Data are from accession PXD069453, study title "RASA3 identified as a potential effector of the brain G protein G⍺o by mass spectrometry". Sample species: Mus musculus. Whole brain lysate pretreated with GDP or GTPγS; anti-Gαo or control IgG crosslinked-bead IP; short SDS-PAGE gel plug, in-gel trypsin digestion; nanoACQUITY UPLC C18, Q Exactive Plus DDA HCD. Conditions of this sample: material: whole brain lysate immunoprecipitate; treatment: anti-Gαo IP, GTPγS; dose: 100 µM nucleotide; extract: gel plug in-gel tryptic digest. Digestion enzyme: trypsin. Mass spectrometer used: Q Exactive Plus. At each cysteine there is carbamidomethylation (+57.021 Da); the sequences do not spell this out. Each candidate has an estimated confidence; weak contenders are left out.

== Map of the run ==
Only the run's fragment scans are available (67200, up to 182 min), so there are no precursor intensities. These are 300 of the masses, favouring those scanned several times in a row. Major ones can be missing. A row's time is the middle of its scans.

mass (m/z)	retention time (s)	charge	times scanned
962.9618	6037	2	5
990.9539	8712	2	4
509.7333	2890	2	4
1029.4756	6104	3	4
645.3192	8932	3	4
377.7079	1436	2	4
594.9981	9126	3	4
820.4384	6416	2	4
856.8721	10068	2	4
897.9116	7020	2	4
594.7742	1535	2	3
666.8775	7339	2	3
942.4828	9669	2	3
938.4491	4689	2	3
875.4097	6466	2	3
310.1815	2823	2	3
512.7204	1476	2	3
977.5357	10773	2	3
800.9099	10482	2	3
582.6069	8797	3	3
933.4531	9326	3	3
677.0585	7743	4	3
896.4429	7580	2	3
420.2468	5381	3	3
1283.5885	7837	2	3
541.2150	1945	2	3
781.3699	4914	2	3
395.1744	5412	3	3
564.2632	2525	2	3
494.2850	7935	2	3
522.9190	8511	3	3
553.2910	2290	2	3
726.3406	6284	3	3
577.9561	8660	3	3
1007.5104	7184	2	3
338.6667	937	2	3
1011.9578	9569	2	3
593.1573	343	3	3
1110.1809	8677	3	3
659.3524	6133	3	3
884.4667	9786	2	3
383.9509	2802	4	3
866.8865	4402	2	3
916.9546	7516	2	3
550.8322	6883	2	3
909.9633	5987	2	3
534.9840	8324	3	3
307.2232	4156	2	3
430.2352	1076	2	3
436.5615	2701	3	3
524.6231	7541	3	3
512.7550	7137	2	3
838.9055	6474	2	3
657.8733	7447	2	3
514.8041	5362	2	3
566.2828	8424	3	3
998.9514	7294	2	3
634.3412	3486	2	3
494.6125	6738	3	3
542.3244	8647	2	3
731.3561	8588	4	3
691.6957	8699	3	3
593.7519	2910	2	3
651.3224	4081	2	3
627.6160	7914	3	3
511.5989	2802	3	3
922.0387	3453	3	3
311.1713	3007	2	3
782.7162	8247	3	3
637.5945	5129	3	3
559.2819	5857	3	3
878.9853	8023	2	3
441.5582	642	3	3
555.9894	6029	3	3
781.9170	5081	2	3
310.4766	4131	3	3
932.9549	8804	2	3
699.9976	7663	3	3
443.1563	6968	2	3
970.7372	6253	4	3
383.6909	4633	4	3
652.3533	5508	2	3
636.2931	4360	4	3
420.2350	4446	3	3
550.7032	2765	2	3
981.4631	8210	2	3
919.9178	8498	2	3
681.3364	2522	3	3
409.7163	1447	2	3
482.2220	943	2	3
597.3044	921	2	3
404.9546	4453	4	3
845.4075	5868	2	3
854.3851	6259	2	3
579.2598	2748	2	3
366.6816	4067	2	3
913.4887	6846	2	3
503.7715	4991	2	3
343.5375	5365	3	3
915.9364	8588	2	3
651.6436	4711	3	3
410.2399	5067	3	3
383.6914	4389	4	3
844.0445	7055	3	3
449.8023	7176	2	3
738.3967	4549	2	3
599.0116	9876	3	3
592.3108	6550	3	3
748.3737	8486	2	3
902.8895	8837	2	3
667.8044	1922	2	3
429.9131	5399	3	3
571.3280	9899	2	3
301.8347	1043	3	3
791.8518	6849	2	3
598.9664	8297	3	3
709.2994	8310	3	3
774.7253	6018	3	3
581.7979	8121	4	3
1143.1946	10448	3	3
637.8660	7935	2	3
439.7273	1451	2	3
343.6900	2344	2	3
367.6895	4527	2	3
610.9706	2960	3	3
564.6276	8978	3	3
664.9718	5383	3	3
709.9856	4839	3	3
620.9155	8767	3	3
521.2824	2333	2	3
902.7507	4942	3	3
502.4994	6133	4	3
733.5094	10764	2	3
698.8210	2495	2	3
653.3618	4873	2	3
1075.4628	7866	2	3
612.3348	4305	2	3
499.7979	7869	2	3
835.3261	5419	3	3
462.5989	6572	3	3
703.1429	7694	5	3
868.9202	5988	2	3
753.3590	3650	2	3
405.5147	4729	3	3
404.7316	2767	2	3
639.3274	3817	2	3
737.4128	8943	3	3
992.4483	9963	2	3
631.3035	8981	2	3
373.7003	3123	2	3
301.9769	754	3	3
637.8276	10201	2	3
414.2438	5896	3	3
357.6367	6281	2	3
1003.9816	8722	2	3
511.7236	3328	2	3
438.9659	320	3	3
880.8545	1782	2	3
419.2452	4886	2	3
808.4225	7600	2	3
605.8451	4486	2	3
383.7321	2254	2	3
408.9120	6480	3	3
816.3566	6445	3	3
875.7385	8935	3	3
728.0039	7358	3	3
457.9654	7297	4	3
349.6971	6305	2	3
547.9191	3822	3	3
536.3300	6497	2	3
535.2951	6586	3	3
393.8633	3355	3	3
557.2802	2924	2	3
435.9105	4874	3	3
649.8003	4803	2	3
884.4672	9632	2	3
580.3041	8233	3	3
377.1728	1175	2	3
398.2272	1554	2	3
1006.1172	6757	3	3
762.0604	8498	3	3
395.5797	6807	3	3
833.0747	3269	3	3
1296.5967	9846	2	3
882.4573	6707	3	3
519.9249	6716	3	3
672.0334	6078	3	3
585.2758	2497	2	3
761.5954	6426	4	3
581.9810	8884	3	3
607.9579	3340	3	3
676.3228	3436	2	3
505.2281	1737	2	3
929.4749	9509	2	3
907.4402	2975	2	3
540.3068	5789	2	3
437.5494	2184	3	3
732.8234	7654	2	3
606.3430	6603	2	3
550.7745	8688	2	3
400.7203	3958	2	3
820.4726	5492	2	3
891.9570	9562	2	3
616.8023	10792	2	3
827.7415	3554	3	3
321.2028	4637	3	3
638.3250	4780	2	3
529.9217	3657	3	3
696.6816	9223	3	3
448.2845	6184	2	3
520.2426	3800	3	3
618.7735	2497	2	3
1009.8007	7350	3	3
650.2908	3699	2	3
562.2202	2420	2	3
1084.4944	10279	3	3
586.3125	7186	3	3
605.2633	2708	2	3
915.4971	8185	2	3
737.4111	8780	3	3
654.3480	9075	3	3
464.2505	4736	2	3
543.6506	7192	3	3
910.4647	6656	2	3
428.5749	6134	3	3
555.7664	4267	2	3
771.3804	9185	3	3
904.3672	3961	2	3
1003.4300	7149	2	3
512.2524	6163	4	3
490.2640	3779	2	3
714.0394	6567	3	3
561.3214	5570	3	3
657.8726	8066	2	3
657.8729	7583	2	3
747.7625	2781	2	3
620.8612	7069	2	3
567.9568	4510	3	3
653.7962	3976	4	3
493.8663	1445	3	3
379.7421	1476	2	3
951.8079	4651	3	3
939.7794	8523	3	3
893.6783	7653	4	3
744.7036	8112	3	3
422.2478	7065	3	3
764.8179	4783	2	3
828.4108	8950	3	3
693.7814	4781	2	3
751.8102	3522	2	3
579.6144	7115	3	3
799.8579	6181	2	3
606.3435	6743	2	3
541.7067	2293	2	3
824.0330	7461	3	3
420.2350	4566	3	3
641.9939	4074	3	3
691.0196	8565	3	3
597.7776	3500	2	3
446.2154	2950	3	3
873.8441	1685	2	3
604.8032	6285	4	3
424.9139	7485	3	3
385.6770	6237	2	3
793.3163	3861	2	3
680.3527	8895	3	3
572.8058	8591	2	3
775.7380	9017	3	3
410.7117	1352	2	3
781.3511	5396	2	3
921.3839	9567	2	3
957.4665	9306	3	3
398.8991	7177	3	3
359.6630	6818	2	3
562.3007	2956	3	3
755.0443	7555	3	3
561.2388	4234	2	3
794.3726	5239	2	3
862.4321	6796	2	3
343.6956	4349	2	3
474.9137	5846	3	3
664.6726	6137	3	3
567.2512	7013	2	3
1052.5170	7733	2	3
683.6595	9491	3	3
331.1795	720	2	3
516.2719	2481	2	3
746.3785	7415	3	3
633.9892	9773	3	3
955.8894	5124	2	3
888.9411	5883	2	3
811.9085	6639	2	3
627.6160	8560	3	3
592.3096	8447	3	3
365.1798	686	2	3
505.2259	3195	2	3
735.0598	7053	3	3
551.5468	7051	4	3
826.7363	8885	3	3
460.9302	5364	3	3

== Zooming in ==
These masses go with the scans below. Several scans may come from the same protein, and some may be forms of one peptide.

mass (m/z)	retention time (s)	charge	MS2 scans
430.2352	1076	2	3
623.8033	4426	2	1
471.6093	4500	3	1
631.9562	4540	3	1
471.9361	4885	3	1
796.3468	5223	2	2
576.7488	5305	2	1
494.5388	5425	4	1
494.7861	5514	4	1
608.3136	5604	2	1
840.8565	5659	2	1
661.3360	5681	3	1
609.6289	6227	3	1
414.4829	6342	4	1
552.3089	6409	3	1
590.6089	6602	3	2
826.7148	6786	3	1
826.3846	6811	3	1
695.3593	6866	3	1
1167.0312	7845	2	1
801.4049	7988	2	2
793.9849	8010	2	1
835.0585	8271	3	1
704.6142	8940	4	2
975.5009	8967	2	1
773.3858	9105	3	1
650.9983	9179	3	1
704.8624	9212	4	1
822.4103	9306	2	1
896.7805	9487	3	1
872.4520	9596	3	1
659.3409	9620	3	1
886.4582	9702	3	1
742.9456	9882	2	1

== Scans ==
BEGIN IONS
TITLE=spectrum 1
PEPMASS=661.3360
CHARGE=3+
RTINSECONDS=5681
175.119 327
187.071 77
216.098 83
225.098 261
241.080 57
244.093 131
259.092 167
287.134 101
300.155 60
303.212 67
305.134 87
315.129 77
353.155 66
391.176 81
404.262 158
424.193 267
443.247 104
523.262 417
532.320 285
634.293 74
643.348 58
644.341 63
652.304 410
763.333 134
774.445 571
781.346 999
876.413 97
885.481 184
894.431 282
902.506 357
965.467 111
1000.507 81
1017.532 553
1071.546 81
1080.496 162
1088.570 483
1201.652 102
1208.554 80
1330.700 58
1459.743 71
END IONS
Match: HSQAVEELADQLEQTKR, 99%
From: Myosin-9 (Myh9, Q8VDD5)
What each peak is:
y1	175.119
internal-AD	187.071
internal-SQ	216.098
b2	225.098
internal-EE-H2O	241.080
internal-DQ	244.093
internal-EE	259.092
internal-SQA	287.134
internal-AVE	300.155
y2	303.212
internal-ADQ	315.129
b3	353.155
b7^2+	391.176
y3	404.262
b4	424.193
y7-NH3^2+	443.247
b5	523.262
y4	532.320
b6-H2O	634.293
y5-H2O	643.348
y5-NH3	644.341
b6	652.304
b7-H2O	763.333
y6	774.445
b7	781.346
b8-H2O	876.413
y7-NH3	885.481
b8	894.431
y7	902.506
b9	965.467
y8-NH3	1000.507
y8	1017.532
y9-NH3	1071.546
b10	1080.496
y9	1088.570
y10	1201.652
b11	1208.554
y11	1330.700
y12	1459.743

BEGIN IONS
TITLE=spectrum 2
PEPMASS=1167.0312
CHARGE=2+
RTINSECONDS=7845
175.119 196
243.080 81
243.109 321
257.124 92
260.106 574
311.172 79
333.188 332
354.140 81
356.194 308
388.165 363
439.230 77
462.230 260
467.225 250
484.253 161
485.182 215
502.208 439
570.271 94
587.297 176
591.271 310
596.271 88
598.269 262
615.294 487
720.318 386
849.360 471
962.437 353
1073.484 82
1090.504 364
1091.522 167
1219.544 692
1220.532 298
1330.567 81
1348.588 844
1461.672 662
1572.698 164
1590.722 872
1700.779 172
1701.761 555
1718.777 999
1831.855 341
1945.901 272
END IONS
Match: MQQNIQELEEQLEEEESAR, 99%
From: Myosin-9 (Myh9, Q8VDD5)
What each peak is:
y1	175.119
b2-NH3	243.080
internal-QN	243.109
internal-QQ	257.124
b2	260.106
y3	333.188
internal-QNI	356.194
b3	388.165
y4	462.230
internal-QQNI	484.253
b4-NH3	485.182
b4	502.208
a5	587.297
y5	591.271
b5-NH3	598.269
b5	615.294
y6	720.318
y7	849.360
y8	962.437
y9-NH3	1073.484
y9	1090.504
y10	1219.544
y11-H2O	1330.567
y11	1348.588
y12	1461.672
y13-H2O	1572.698
y13	1590.722
y14-H2O	1700.779
y14-NH3	1701.761
y14	1718.777
y15	1831.855
y16	1945.901

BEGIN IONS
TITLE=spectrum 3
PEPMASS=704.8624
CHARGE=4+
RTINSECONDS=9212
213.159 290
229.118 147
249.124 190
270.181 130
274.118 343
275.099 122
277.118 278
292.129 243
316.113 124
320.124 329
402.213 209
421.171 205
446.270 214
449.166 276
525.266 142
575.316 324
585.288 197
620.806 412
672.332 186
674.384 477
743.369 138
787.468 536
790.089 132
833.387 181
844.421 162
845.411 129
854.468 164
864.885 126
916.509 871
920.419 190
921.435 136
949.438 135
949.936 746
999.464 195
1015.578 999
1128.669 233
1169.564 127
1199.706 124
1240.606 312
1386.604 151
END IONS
Match: N(deam)GFEPASLKEEVGEEAIVELVENGKK, 85%
From: Myosin-9 (Myh9, Q8VDD5)
What each peak is:
internal-IV	213.159
internal-EV	229.118
internal-FE-CO	249.124
internal-FE	277.118
a3	292.129
internal-GEE	316.113
b3	320.124
a4	421.171
y4	446.270
b4	449.166
y5	575.316
y6	674.384
y7	787.468
y22^3+	790.089
y8	916.509
y9	1015.578
y10	1128.669
y11	1199.706

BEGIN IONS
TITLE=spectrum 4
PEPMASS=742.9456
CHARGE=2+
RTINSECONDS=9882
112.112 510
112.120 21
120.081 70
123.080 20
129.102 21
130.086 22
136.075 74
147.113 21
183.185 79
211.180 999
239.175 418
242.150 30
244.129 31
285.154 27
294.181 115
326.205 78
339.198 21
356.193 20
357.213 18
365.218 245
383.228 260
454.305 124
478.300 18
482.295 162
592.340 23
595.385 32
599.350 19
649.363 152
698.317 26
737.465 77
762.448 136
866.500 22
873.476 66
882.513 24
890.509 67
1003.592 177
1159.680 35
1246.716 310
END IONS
Match: (+26)-VISGVLQLGNIAFK, 85%
From: Myosin-9 (Myh9, Q8VDD5)
What each peak is:
Imm-F	120.081
y1-H2O	129.102
y1-NH3	130.086
y1	147.113
a2	211.180
b2	239.175
internal-LQ	242.150
internal-SGV	244.129
internal-LGN	285.154
y2	294.181
b3	326.205
internal-GNIA	356.193
internal-ISGV	357.213
y3	365.218
b4	383.228
a5	454.305
y4	478.300
b5	482.295
y5	592.340
b6	595.385
y6	649.363
y7	762.448
y8-NH3	873.476
y8	890.509
y9	1003.592
y11	1159.680
y12	1246.716

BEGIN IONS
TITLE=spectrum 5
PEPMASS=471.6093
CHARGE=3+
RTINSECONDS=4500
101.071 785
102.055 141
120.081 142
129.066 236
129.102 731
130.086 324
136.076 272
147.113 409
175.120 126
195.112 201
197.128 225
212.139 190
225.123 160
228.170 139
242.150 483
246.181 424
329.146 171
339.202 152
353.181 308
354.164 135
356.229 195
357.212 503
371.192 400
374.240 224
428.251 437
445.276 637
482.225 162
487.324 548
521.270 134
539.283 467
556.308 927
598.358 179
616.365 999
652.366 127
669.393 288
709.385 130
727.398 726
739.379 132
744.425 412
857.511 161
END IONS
Match: KVEAQLQELQVK, 99%
From: Myosin-9 (Myh9, Q8VDD5)
What each peak is:
Imm-Q	101.071
Imm-E	102.055
y1-H2O	129.102
y1-NH3	130.086
y1	147.113
b2	228.170
internal-QL	242.150
y2	246.181
internal-EAQ	329.146
b3-H2O	339.202
internal-LQE-H2O	353.181
y3-H2O	356.229
b3	357.212
internal-LQE	371.192
y3	374.240
b4	428.251
y4	487.324
b5-NH3	539.283
b5	556.308
y5-H2O	598.358
y5	616.365
b6-NH3	652.366
b6	669.393
y6-NH3	727.398
y6	744.425
y7	857.511

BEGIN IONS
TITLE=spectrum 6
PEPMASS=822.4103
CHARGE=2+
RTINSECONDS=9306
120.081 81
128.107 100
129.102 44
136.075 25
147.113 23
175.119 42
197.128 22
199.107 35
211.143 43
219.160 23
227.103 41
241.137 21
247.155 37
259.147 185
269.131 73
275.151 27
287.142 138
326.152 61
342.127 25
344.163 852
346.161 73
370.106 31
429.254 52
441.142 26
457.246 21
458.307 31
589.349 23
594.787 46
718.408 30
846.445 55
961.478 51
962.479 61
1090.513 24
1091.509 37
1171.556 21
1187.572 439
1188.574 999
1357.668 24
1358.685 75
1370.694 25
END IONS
Match: (ac)-IMGIPEDEQMGLLR, 85%
From: Myosin-9 (Myh9, Q8VDD5)
What each peak is:
a1	128.107
y1	175.119
internal-PE-CO	199.107
internal-IP	211.143
internal-PE	227.103
a2	259.147
b2-H2O	269.131
b2	287.142
b3-H2O	326.152
internal-PED	342.127
b3	344.163
a4	429.254
b4	457.246
y4	458.307
y5	589.349
y7	846.445
y8	961.478
y8 M+1	962.479
y9	1090.513
y10	1187.572
y12	1357.668

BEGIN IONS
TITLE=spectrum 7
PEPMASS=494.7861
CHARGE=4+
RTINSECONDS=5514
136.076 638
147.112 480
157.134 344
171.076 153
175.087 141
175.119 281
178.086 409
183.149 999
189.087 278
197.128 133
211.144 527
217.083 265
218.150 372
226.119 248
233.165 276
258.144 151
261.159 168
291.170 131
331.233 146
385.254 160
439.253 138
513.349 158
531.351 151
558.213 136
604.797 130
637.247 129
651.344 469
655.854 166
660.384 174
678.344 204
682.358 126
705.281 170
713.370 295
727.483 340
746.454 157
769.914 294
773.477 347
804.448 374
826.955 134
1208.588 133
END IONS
Match: VKPLLN(deam)SIRHEDELLAK, 90%
From: Myosin-9 (Myh9, Q8VDD5)
What each peak is:
y1	147.112
b2-NH3	211.144
y2	218.150
y3	331.233
internal-PLLN(deam)	439.253
y11^2+	655.854
y12^2+	713.370
y13^2+	769.914

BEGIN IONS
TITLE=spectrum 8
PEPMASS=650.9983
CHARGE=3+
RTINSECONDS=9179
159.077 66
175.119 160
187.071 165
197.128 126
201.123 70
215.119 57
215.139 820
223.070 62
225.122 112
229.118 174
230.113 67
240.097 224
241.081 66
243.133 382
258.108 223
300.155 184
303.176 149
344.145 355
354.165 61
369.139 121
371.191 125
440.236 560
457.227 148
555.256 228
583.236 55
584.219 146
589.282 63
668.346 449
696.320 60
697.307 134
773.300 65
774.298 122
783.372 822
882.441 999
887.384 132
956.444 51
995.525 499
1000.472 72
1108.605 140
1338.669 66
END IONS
Match: LQ(deam)QELDDLLVDLDHQR, 95%
From: Myosin-9 (Myh9, Q8VDD5)
What each peak is:
y1	175.119
internal-LD-CO	201.123
a2	215.139
b2-H2O	225.122
internal-LD	229.118
internal-Q(deam)Q-CO	230.113
b2	243.133
internal-Q(deam)Q	258.108
y2	303.176
internal-LDD	344.145
b3-NH3	354.165
b3	371.191
y3	440.236
internal-LDDL	457.227
y4	555.256
y5	668.346
y6	783.372
y7	882.441
y8	995.525
y9	1108.605
y11	1338.669

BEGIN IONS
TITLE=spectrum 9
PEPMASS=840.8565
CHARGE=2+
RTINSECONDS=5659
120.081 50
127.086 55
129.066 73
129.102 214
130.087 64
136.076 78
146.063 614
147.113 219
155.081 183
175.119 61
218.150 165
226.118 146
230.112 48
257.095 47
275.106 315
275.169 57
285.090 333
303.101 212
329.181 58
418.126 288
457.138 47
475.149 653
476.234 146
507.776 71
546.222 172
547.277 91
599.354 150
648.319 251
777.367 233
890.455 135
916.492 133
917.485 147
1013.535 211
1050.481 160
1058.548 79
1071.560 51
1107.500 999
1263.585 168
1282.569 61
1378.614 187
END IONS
Match: (+26)-M(ox)EDGVGCLETAEEAK, 80%
From: Myosin-9 (Myh9, Q8VDD5), if the peptide is right
What each peak is:
y1-H2O	129.102
y1-NH3	130.087
a1	146.063
y1	147.113
y2	218.150
a2	275.106
b2-H2O	285.090
b2	303.101
y3-H2O	329.181
b3	418.126
b4-H2O	457.138
b4	475.149
y4	476.234
y5	547.277
y6	648.319
y7	777.367
y9	1050.481
y10	1107.500
y12	1263.585
y13	1378.614

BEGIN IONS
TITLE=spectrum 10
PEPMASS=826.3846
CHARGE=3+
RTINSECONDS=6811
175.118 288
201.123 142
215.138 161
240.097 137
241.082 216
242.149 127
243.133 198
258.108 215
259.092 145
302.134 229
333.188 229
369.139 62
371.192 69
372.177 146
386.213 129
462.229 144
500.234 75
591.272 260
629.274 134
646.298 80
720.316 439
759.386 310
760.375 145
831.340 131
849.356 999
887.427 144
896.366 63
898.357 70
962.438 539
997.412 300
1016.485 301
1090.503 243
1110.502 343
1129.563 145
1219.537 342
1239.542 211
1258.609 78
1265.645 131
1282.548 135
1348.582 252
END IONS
Compared with scan 2, this peptide measures about 144.08 Da heavier. The peaks in common include scan 2's y4, y5, y6, y7, y8, y9, y10 and y11. Moved by the same mass: scan 2's b4 to 646.298 (b5 here), b5 to 759.386 (b6 here).
Match: KM(ox)QQNIQELEEQLEEEESAR, 99%
From: Myosin-9 (Myh9, Q8VDD5)
What each peak is:
y1	175.118
internal-EL-CO	215.138
internal-QE-H2O	240.097
internal-EE-H2O	241.082
internal-IQ	242.149
internal-EL	243.133
internal-QE	258.108
internal-EE	259.092
y3	333.188
b6-H2O^2+	371.192
internal-ELE	372.177
y4	462.229
b8-NH3^2+	500.234
y5	591.272
b5-NH3	629.274
b5	646.298
y6	720.316
b6	759.386
y7-H2O	831.340
y7	849.356
b7	887.427
y8	962.438
b8	1016.485
y9	1090.503
b9	1129.563
y10	1219.537
b10	1258.609
y11	1348.582

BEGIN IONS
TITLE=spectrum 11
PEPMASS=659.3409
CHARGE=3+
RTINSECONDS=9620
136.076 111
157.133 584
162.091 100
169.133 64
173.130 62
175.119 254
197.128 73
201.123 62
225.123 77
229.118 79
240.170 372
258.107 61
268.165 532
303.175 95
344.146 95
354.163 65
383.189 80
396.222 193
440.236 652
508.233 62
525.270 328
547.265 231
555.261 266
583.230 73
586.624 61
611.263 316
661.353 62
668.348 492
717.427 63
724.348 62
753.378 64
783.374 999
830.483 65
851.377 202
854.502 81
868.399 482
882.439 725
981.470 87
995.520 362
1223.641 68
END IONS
Against scan 8, the neutral mass is about 25.03 Da heavier. Shared peaks include that scan's y1, y2, y3, y4, y5, y6, y7 and y8. Moved by the same mass: scan 8's b2 to 268.165, b3 to 396.222.
Match: (+26)-LQQELDDLLVDLDHQR, 90%
From: Myosin-9 (Myh9, Q8VDD5)
What each peak is:
y1	175.119
internal-LD-CO	201.123
internal-LD	229.118
a2	240.170
internal-QE	258.107
b2	268.165
y2	303.175
internal-LDD	344.146
y6-H2O^2+	383.189
b3	396.222
y3	440.236
b4-NH3	508.233
b4	525.270
y4	555.261
y5	668.348
b6	753.378
y6	783.374
b7-NH3	851.377
b7	868.399
y7	882.439
b8	981.470
y8	995.520
y10	1223.641

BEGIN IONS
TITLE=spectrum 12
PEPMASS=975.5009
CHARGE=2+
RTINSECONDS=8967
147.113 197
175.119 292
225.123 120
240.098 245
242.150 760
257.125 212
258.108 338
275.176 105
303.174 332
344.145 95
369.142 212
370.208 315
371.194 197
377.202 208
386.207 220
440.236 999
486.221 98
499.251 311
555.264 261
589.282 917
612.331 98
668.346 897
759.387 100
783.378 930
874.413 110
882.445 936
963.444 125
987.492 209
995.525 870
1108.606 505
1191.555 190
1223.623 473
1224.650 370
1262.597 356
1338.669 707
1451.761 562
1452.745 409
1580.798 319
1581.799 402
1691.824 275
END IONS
Against scan 8, the neutral mass is about 0.99 Da lighter. Shared peaks include that scan's y3, y4, y5, y6, y7, y8, y9 and y11. Moved by the same mass: that scan's b2 to 242.150, b3 to 370.208.
Match: LQQELDDLLVDLDHQR, 99%
From: Myosin-9 (Myh9, Q8VDD5)
What each peak is:
y1	175.119
b2-NH3	225.123
internal-QE-H2O	240.098
b2	242.150
internal-QQ	257.125
internal-QE	258.108
y2	303.174
internal-LDD	344.145
b3	370.208
internal-QEL	371.194
y3	440.236
internal-QELD	486.221
b4	499.251
y4	555.264
b5	612.331
y5	668.346
y6	783.378
y7	882.445
y8	995.525
y9	1108.606
y10	1223.623
y11	1338.669
y12	1451.761
y13	1580.798
y13 M+1	1581.799
y14-NH3	1691.824

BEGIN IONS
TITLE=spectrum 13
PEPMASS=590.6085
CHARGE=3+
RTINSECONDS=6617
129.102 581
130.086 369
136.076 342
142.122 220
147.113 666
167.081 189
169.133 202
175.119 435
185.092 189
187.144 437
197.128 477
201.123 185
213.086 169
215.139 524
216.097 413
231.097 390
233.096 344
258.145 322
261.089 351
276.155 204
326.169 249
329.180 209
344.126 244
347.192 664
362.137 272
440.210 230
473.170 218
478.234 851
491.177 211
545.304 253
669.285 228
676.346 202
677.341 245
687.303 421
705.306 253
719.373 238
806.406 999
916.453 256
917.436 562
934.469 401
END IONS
Match: LTEMETMQSQLMAEK, 99%
From: Myosin-9 (Myh9, Q8VDD5)
What each peak is:
y1-H2O	129.102
y1-NH3	130.086
y1	147.113
a2	187.144
b2-H2O	197.128
internal-TE-H2O	213.086
b2	215.139
internal-QS	216.097
internal-TE	231.097
internal-TM	233.096
y2-H2O	258.145
internal-EM	261.089
y2	276.155
b3-H2O	326.169
y3-H2O	329.180
internal-TEM-H2O	344.126
y3	347.192
internal-TEM	362.137
y4	478.234
internal-TEME	491.177
b6-H2O	687.303
b6	705.306
y6	719.373
y7	806.406
y8-H2O	916.453
y8-NH3	917.436
y8	934.469

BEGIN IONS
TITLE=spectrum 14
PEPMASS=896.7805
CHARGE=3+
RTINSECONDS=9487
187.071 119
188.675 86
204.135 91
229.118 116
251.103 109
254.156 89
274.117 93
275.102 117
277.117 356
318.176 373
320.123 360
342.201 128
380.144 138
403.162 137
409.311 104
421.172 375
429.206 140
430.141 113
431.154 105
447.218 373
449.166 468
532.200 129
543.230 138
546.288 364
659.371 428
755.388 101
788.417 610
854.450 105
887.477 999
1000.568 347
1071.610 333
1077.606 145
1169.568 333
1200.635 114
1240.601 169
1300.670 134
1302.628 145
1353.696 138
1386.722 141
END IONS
Against scan 3, the neutral mass is about 128.10 Da lighter. The peaks in common include that scan's b3 and b4. Shifted by that mass: that scan's y4 to 318.176 (y3 here), y5 to 447.218 (y4 here), y6 to 546.288 (y5 here), y7 to 659.371 (y6 here), y8 to 788.417 (y7 here).
Match: N(deam)GFEPASLKEEVGEEAIVELVENGK, 95%
From: Myosin-9 (Myh9, Q8VDD5)
What each peak is:
internal-GE	187.071
y2	204.135
internal-EV	229.118
internal-FE	277.117
y3	318.176
b3	320.123
internal-IVE	342.201
a4	421.172
y4-H2O	429.206
b4-H2O	431.154
y4	447.218
b4	449.166
y5	546.288
y6	659.371
y7	788.417
y8	887.477
y9	1000.568
y10	1071.610
y11	1200.635
b12	1302.628
y13	1386.722

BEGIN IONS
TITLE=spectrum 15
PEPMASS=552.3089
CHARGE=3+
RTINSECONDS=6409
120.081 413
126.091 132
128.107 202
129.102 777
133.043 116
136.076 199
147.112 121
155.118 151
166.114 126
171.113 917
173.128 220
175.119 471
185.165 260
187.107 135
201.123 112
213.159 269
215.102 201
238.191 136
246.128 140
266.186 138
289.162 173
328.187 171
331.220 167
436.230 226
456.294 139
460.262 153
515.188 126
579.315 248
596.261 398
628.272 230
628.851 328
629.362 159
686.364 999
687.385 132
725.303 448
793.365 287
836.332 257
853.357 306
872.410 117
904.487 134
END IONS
Match: (ac)-LKDVLLQVEDERR, 85%
From: Myosin-9 (Myh9, Q8VDD5)
What each peak is:
a1	128.107
y2^2+	166.114
y1	175.119
b2-H2O	266.186
internal-DVL	328.187
y2	331.220
y3	460.262
y9^2+	579.315
y10^2+	628.851
y11^2+	686.364

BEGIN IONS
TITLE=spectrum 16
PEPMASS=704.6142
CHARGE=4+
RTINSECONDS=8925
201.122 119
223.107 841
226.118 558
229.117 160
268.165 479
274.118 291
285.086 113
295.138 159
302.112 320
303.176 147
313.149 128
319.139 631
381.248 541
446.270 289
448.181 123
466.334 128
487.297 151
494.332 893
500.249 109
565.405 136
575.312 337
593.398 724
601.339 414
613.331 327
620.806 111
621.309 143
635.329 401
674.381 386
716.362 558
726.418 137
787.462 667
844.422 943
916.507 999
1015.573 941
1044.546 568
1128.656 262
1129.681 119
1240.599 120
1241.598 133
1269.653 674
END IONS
Against scan 3, the neutral mass is about 0.99 Da lighter. Recurring here: scan 3's y4, y5, y6, y7, y8, y9 and y10. Moved by the same mass: that scan's b3 to 319.139, b4 to 448.181.
Match: NGFEPASLKEEVGEEAIVELVENGKK, 90%
From: Myosin-9 (Myh9, Q8VDD5)
What each peak is:
b3-NH3	302.112
b3	319.139
y4	446.270
b4	448.181
y5	575.312
y6	674.381
y7	787.462
y8	916.507
y9	1015.573
y10	1128.656

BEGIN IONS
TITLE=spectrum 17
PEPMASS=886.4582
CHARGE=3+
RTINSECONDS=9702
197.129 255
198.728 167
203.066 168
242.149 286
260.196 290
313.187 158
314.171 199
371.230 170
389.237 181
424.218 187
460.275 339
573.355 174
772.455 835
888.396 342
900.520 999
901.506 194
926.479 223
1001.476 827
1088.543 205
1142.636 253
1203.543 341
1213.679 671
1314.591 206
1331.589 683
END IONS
Match: (ac)-KLEGDSTDLSDQIAELQAQIAELK, 60%
From: Myosin-9 (Myh9, Q8VDD5), if the peptide is right
What each peak is:
internal-DS	203.066
internal-QI	242.149
y2	260.196
internal-QIA	313.187
internal-IAE	314.171
y3-H2O	371.230
y3	389.237
y4	460.275
y5	573.355
y7	772.455
b8	888.396
y8	900.520
b9	1001.476
y10	1142.636
b11	1203.543
y11	1213.679
b12	1331.589

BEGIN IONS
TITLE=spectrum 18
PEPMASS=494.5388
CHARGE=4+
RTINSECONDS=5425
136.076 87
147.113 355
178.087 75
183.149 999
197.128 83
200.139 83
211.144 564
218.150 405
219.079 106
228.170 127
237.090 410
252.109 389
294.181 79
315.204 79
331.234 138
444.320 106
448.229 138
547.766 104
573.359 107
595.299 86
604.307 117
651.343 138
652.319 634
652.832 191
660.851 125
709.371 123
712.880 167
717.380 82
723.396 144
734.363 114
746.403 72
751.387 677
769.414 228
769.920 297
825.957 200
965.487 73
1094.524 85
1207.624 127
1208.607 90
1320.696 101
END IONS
Compared with scan 7, this peptide measures about 0.99 Da lighter. The peaks in common include scan 7's y1, y2 and y3. Shifted by that mass, divided by the ion's charge: that scan's y12^2+ to 712.880, y13^2+ to 769.414.
Match: VKPLLNSIRHEDELLAK, 99%
From: Myosin-9 (Myh9, Q8VDD5)
What each peak is:
y1	147.113
y2-H2O	200.139
b2-NH3	211.144
y2	218.150
b2	228.170
y3	331.234
y4	444.320
y5	573.359
y12^2+	712.880
y13^2+	769.414
y13^2+ M+1	769.920
y14^2+	825.957

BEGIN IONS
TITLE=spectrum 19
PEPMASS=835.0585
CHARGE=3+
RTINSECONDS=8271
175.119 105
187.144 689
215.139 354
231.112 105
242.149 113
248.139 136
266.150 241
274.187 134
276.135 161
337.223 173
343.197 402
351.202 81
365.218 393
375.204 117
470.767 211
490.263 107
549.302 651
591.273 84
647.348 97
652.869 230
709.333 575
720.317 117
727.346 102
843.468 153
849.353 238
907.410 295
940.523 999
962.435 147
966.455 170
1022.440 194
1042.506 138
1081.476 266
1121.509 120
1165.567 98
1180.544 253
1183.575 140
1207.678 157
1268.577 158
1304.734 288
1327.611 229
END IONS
Match: (ac)-KMQQNIQELEEQLEEEESAR, 30%
From: Myosin-9 (Myh9, Q8VDD5), if the peptide is right
What each peak is:
y1	175.119
y5	591.273
y6	720.317
y7	849.353
y15-H2O^2+	907.410
y8	962.435
b8	1042.506

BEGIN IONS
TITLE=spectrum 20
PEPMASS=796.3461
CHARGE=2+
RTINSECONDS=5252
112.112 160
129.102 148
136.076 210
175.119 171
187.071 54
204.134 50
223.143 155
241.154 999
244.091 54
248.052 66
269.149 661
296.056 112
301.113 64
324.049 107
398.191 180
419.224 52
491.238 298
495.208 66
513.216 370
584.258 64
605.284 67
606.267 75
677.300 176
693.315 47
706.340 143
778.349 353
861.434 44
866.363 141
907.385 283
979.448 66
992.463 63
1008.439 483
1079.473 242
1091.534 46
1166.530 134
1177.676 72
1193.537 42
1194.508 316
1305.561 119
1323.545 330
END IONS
Match: (+26)-ELEDATETADAMNR, 90%
From: Myosin-9 (Myh9, Q8VDD5)
What each peak is:
y1	175.119
internal-DA	187.071
a2	241.154
b2	269.149
b3	398.191
y4	491.238
b4-H2O	495.208
b4	513.216
b5	584.258
y5	606.267
y6	677.300
y7	778.349
y8	907.385
y9	1008.439
y10	1079.473
y11	1194.508
y12	1323.545

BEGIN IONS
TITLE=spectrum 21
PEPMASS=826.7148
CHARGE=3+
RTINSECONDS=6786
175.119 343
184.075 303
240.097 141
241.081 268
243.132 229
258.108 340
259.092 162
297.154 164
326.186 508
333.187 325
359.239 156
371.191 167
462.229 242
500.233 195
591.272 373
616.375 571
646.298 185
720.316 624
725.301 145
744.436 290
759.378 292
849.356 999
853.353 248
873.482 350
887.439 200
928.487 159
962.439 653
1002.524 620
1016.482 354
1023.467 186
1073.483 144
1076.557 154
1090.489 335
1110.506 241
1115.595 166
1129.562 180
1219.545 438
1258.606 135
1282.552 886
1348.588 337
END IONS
Match: KM(ox)QQNIQELEEQLEEEESAR at M+1, 90%
From: Myosin-9 (Myh9, Q8VDD5)
What each peak is:
y1	175.119
internal-QE-H2O	240.097
internal-EE-H2O	241.081
internal-EL	243.132
internal-QE	258.108
internal-EE	259.092
y3	333.187
b6-H2O^2+	371.191
y4	462.229
b8-NH3^2+	500.233
y5	591.272
b5	646.298
y6	720.316
b6	759.378
y7	849.356
b7	887.439
y8	962.439
b8	1016.482
y9-NH3	1073.483
y9	1090.489
b9	1129.562
y10	1219.545
b10	1258.606
y11	1348.588

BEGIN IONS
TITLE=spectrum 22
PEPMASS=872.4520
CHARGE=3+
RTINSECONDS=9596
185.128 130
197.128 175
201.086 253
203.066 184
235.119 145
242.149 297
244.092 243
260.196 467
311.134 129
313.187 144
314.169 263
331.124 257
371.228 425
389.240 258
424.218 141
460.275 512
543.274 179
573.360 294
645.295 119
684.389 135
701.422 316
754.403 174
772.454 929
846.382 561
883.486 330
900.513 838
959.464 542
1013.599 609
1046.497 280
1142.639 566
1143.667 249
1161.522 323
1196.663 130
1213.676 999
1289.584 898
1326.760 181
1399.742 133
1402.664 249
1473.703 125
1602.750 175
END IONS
Match: KLEGDSTDLSDQIAELQAQIAELK, 99%
From: Myosin-9 (Myh9, Q8VDD5)
What each peak is:
internal-IA	185.128
internal-AE	201.086
internal-DS	203.066
internal-QI	242.149
internal-DQ	244.092
y2	260.196
internal-QIA	313.187
internal-IAE	314.169
internal-SDQ	331.124
b3	371.228
y3	389.240
y4	460.275
b5	543.274
y5	573.360
b12^2+	645.295
y6-NH3	684.389
y6	701.422
y7	772.454
b8	846.382
y8-NH3	883.486
y8	900.513
b9	959.464
y9	1013.599
b10	1046.497
y10	1142.639
b11	1161.522
y11	1213.676
b12	1289.584
y12	1326.760
b13	1402.664
b14	1473.703
b15	1602.750

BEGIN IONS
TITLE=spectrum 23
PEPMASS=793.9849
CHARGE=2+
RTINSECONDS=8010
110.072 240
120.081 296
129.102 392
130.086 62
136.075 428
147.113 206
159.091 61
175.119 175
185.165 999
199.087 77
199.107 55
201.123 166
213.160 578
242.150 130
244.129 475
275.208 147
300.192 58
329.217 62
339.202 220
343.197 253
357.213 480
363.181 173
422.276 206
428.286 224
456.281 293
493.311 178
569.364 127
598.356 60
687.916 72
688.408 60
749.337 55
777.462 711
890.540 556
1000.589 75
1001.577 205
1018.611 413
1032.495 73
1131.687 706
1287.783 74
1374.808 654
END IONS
Match: VISGVLQLGNIAFKK, 99%
From: Myosin-9 (Myh9, Q8VDD5)
What each peak is:
Imm-F	120.081
y1-H2O	129.102
y1-NH3	130.086
y1	147.113
a2	185.165
internal-IS	201.123
b2	213.160
internal-LQ	242.150
internal-SGV	244.129
y2	275.208
b3	300.192
a4	329.217
b4-H2O	339.202
b4	357.213
y3	422.276
a5	428.286
b5	456.281
y4	493.311
b6	569.364
y7	777.462
y8	890.540
y9-NH3	1001.577
y9	1018.611
y10	1131.687
y12	1287.783
y13	1374.808

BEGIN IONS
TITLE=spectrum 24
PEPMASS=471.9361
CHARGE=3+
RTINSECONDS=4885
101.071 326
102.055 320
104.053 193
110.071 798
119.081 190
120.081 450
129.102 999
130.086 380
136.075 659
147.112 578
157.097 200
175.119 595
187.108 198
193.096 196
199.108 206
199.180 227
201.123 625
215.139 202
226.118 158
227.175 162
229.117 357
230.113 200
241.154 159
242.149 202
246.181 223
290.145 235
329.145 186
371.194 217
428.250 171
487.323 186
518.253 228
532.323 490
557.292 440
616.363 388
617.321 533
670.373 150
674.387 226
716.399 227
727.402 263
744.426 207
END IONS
Relative to scan 5, this peptide measures about 0.98 Da heavier. Shared peaks include that scan's b4, y1, y2, y4, y5 and y6. Moved by the same mass: scan 5's b5 to 557.292, b6 to 670.373.
Match: KVEAQ(deam)LQELQVK, 98%
From: Myosin-9 (Myh9, Q8VDD5)
What each peak is:
Imm-Q	101.071
Imm-E	102.055
y1-H2O	129.102
y1-NH3	130.086
y1	147.112
y2	246.181
internal-Q(deam)LQ	371.194
b4	428.250
y4	487.323
b5	557.292
y5	616.363
b6	670.373
y6-NH3	727.402
y6	744.426

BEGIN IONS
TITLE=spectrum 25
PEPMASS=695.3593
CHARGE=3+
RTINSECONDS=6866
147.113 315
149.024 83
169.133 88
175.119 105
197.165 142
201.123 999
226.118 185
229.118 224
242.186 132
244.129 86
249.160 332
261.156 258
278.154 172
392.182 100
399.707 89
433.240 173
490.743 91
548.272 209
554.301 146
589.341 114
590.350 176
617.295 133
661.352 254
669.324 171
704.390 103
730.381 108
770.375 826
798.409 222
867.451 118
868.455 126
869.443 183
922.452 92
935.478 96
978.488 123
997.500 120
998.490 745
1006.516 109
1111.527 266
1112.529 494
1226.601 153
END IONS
Match: KLEMDLKDLEAHIDTANK, 99%
From: Myosin-9 (Myh9, Q8VDD5)
What each peak is:
y1	147.113
b2	242.186
y2-NH3	244.129
y2	261.156
y7^2+	399.707
y4	433.240
y9-H2O^2+	490.743
y5	548.272
b5	617.295
y6	661.352
b6	730.381
y7	798.409
y8	869.443
y17^2+	978.488
y9	998.490
y11	1226.601

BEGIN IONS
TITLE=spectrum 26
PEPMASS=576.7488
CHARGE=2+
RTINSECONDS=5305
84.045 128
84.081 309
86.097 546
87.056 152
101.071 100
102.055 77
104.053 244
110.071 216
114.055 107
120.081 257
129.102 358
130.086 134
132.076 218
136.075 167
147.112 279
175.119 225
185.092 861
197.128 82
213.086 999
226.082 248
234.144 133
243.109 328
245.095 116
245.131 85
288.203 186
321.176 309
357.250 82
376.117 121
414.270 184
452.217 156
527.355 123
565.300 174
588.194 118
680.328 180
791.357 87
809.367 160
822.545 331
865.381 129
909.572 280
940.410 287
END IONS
Match: TE(-h2o)MEDLMSSK, 50%; or T(-h2o)EMEDLMSSK, 40%
Positional isomers that this scan does not fully resolve.
From: Myosin-9 (Myh9, Q8VDD5)
What each peak is, taking the likeliest candidate:
Imm-E-H2O	84.045
Imm-K-NH3	84.081
Imm-L/I	86.097
Imm-E	102.055
Imm-M	104.053
y1-H2O	129.102
y1-NH3	130.086
y1	147.112
a2	185.092
b2	213.086
y2	234.144
internal-LM	245.131
y3	321.176
internal-MED	376.117
y4	452.217
y5	565.300
b5	588.194
y6	680.328
y7-H2O	791.357
y7	809.367
y8	940.410

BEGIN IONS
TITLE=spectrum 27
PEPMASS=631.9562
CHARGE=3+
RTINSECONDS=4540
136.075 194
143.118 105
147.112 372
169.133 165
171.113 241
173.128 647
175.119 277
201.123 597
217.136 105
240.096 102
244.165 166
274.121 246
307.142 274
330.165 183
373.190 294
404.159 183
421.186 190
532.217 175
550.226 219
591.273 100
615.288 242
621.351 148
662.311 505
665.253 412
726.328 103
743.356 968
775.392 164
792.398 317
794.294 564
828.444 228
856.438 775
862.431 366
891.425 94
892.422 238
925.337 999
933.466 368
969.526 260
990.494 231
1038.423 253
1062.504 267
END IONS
Match: KLEEDQIIMEDQ(deam)NCK, 98%
From: Myosin-9 (Myh9, Q8VDD5)
What each peak is:
y1	147.112
y2	307.142
y3-NH3	404.159
y3	421.186
y4-H2O	532.217
y4	550.226
y5	665.253
b6-NH3	726.328
b6	743.356
y6	794.294
a7	828.444
b7	856.438
y7	925.337
b8	969.526
y8	1038.423

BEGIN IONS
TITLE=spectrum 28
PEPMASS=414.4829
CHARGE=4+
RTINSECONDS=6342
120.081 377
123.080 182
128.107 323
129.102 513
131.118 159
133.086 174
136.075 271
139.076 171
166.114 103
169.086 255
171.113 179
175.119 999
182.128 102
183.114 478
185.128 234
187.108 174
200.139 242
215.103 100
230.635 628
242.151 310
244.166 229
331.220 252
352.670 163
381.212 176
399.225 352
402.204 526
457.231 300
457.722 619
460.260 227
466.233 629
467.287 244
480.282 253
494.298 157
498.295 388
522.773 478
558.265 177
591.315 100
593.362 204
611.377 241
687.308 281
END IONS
Same neutral mass as scan 15, in a different charge state. The peaks in common include that scan's y1, y2, y2^2+ and y3.
Match: (ac)-LKDVLLQVEDERR, 90%
From: Myosin-9 (Myh9, Q8VDD5)
What each peak is:
a1	128.107
y2^2+	166.114
y1	175.119
internal-DV-CO	187.108
internal-DV	215.103
y3^2+	230.635
internal-LQ	242.151
y2	331.220
y5^2+	352.670
b3-H2O	381.212
b3	399.225
y6^2+	402.204
y7-H2O^2+	457.231
y7-NH3^2+	457.722
y3	460.260
y7^2+	466.233
b4-H2O	480.282
b4	498.295
y8^2+	522.773
y4-NH3	558.265
b5-H2O	593.362
b5	611.377
y5-NH3	687.308

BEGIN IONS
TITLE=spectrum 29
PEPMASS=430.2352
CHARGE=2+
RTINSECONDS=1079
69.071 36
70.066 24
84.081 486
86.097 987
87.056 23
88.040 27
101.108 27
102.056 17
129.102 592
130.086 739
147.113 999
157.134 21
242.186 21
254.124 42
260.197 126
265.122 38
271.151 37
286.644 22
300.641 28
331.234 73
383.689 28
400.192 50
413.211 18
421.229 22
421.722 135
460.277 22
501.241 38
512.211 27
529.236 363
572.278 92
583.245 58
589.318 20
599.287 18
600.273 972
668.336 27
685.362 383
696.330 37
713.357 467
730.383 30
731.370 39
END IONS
Match: NREEAIK, 99%
From: Myosin-9 (Myh9, Q8VDD5)
What each peak is:
Imm-K-NH3	84.081
Imm-L/I	86.097
a1	87.056
Imm-K	101.108
Imm-E	102.056
y1-H2O	129.102
y1-NH3	130.086
y1	147.113
y2-H2O	242.186
b2-NH3	254.124
y2	260.197
b4^2+	265.122
b2	271.151
b5^2+	300.641
y3	331.234
b3	400.192
parent-H2O^2+	421.229
parent-NH3^2+	421.722
y4	460.277
a4	501.241
b4-NH3	512.211
b4	529.236
a5	572.278
b5-NH3	583.245
y5	589.318
b5	600.273
a6	685.362
b6-NH3	696.330
b6	713.357

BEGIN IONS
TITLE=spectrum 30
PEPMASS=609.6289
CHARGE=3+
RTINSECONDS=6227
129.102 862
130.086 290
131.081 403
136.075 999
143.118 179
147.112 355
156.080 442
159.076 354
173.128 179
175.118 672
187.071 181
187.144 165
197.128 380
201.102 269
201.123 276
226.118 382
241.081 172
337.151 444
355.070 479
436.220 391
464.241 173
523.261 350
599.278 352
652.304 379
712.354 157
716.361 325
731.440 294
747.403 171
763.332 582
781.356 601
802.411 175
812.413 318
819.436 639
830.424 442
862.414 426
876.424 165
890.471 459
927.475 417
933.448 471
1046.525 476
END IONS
Match: HSQAVEELADQ(deam)LEQTK, 50%; or HSQAVEELADQLEQ(deam)TK, 40%
Positional isomers that this scan does not fully resolve.
From: Myosin-9 (Myh9, Q8VDD5)
What each peak is, taking the likeliest candidate:
y1-H2O	129.102
y1-NH3	130.086
y1	147.112
b5	523.261
b6	652.304
b7-H2O	763.332
b7	781.356
y7	862.414
b8-H2O	876.424
y8	933.448
y9	1046.525

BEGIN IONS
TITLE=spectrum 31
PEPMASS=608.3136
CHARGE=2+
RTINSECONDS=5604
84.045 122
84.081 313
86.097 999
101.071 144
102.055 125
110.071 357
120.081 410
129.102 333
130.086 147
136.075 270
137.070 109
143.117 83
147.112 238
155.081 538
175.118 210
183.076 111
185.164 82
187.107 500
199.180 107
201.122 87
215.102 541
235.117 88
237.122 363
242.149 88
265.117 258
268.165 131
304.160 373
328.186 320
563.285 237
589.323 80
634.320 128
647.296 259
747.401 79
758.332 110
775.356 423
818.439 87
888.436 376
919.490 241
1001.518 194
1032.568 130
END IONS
Match: DVLLQVEDER, 99%
From: Myosin-9 (Myh9, Q8VDD5)
What each peak is:
Imm-E-H2O	84.045
Imm-L/I	86.097
Imm-Q	101.071
Imm-E	102.055
y1	175.118
a2	187.107
b2	215.102
internal-LQ	242.149
y2	304.160
b3	328.186
y5	647.296
y6-NH3	758.332
y6	775.356
y7	888.436
y8	1001.518

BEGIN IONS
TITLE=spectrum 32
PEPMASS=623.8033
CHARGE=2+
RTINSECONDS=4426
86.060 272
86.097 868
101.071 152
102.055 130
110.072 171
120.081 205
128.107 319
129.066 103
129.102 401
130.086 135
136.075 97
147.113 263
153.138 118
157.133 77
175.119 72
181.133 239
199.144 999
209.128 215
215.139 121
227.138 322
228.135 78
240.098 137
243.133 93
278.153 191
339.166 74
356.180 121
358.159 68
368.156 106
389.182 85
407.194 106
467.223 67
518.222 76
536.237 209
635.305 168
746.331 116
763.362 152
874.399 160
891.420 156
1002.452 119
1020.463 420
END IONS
Match: (ac)-ALEQQVEEMK, 85%
From: Myosin-9 (Myh9, Q8VDD5)
What each peak is:
a1	86.060
Imm-L/I	86.097
Imm-Q	101.071
Imm-E	102.055
y1-H2O	129.102
y1-NH3	130.086
y1	147.113
a2	199.144
b2-H2O	209.128
internal-LE-CO	215.139
b2	227.138
internal-QV	228.135
internal-LE	243.133
y2	278.153
b3	356.180
internal-VEE	358.159
y3-H2O	389.182
y3	407.194
y4-H2O	518.222
y4	536.237
y5	635.305
y6-NH3	746.331
y6	763.362
y7-NH3	874.399
y7	891.420
y8-H2O	1002.452
y8	1020.463

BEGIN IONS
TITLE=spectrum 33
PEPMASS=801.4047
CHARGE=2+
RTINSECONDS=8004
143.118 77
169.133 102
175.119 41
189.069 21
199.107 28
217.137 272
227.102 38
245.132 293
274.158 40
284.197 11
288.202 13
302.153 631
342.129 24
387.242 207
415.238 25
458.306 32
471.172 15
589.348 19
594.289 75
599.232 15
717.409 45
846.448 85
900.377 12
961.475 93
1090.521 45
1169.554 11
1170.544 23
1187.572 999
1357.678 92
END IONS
Relative to scan 6, this peptide measures about 42.01 Da lighter. The peaks in common include that scan's y1, y4, y5, y7, y8, y9, y10 and y12. Shifted by that mass: scan 6's b2 to 245.132, b3 to 302.153, b4 to 415.238.
Match: IMGIPEDEQMGLLR, 99%
From: Myosin-9 (Myh9, Q8VDD5)
What each peak is:
y1	175.119
internal-MG	189.069
internal-PE-CO	199.107
a2	217.137
internal-PE	227.102
b2	245.132
a3	274.158
internal-GLL	284.197
y2	288.202
b3	302.153
internal-PED	342.129
a4	387.242
b4	415.238
y4	458.306
internal-PEDE	471.172
y5	589.348
y10^2+	594.289
internal-PEDEQ	599.232
y6	717.409
y7	846.448
y8	961.475
y9	1090.521
y10-H2O	1169.554
y10-NH3	1170.544
y10	1187.572
y12	1357.678

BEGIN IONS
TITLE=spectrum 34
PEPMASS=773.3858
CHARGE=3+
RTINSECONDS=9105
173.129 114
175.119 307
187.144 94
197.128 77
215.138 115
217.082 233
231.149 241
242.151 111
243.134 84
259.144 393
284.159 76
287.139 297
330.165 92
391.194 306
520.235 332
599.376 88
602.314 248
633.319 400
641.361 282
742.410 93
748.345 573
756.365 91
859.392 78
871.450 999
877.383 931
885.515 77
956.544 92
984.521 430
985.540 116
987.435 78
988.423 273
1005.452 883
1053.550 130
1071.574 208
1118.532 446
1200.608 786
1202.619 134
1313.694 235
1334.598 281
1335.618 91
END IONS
Match: IRELETQ(deam)ISELQEDLESER, 99%
From: Myosin-9 (Myh9, Q8VDD5)
What each peak is:
y1	175.119
internal-EL-CO	215.138
internal-SE	217.082
internal-LQ	242.151
internal-EL	243.134
y2-NH3	287.139
internal-Q(deam)IS	330.165
y3	391.194
y4	520.235
y5	633.319
b5	641.361
b6	742.410
y6	748.345
b7	871.450
y7	877.383
y8-H2O	987.435
y8-NH3	988.423
y8	1005.452
b9-H2O	1053.550
b9	1071.574
y9	1118.532
b10	1200.608
b11	1313.694
y11	1334.598

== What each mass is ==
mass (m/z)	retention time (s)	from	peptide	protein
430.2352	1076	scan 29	NREEAIK	Myh9
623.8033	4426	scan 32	(ac)-ALEQQVEEMK	Myh9
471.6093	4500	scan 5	KVEAQLQELQVK	Myh9
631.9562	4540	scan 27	KLEEDQIIMEDQ(deam)NCK	Myh9
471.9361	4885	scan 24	KVEAQ(deam)LQELQVK	Myh9
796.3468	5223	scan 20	(+26)-ELEDATETADAMNR	Myh9
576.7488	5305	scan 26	TE(-h2o)MEDLMSSK (site uncertain)	Myh9
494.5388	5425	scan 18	VKPLLNSIRHEDELLAK	Myh9
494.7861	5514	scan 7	VKPLLN(deam)SIRHEDELLAK	Myh9
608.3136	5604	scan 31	DVLLQVEDER	Myh9
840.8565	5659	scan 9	(+26)-M(ox)EDGVGCLETAEEAK (uncertain)	Myh9, if the peptide is right
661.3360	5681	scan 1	HSQAVEELADQLEQTKR	Myh9
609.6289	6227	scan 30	HSQAVEELADQ(deam)LEQTK (site uncertain)	Myh9
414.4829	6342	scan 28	(ac)-LKDVLLQVEDERR	Myh9
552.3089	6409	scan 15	(ac)-LKDVLLQVEDERR	Myh9
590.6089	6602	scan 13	LTEMETMQSQLMAEK	Myh9
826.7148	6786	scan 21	KM(ox)QQNIQELEEQLEEEESAR at M+1	Myh9
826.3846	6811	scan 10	KM(ox)QQNIQELEEQLEEEESAR	Myh9
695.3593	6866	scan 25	KLEMDLKDLEAHIDTANK	Myh9
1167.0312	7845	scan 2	MQQNIQELEEQLEEEESAR	Myh9
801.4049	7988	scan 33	IMGIPEDEQMGLLR	Myh9
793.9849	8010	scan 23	VISGVLQLGNIAFKK	Myh9
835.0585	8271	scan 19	(ac)-KMQQNIQELEEQLEEEESAR (only a guess)	Myh9, if the peptide is right
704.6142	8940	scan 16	NGFEPASLKEEVGEEAIVELVENGKK	Myh9
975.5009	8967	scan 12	LQQELDDLLVDLDHQR	Myh9
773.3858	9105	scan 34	IRELETQ(deam)ISELQEDLESER	Myh9
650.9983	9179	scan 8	LQ(deam)QELDDLLVDLDHQR	Myh9
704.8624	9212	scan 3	N(deam)GFEPASLKEEVGEEAIVELVENGKK	Myh9
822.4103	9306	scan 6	(ac)-IMGIPEDEQMGLLR	Myh9
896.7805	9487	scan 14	N(deam)GFEPASLKEEVGEEAIVELVENGK	Myh9
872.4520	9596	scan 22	KLEGDSTDLSDQIAELQAQIAELK	Myh9
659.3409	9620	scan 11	(+26)-LQQELDDLLVDLDHQR	Myh9
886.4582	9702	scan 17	(ac)-KLEGDSTDLSDQIAELQAQIAELK (uncertain)	Myh9, if the peptide is right
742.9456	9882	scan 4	(+26)-VISGVLQLGNIAFK	Myh9

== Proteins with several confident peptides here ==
- Scans 1, 2, 3, 4, 5, 6, 7, 8, 10, 11, 12, 13, 14, 15, 16, 18, 20, 21, 22, 23, 24, 25, 26, 27, 28, 29, 30, 31, 32, 33 and 34: 23 peptides of Myosin-9 (Myh9, Q8VDD5). These scans cover residues 39-64, 328-356, 834-850, 868-882, 940-959, 975-989, 1052-1075, 1106-1124, 1194-1210, 1249-1260, 1418-1433, 1504-1513, 1529-1538, 1614-1638, 1844-1856 and 1899-1912 of its 1960 residues. Scans 9, 17 and 19 may belong here too.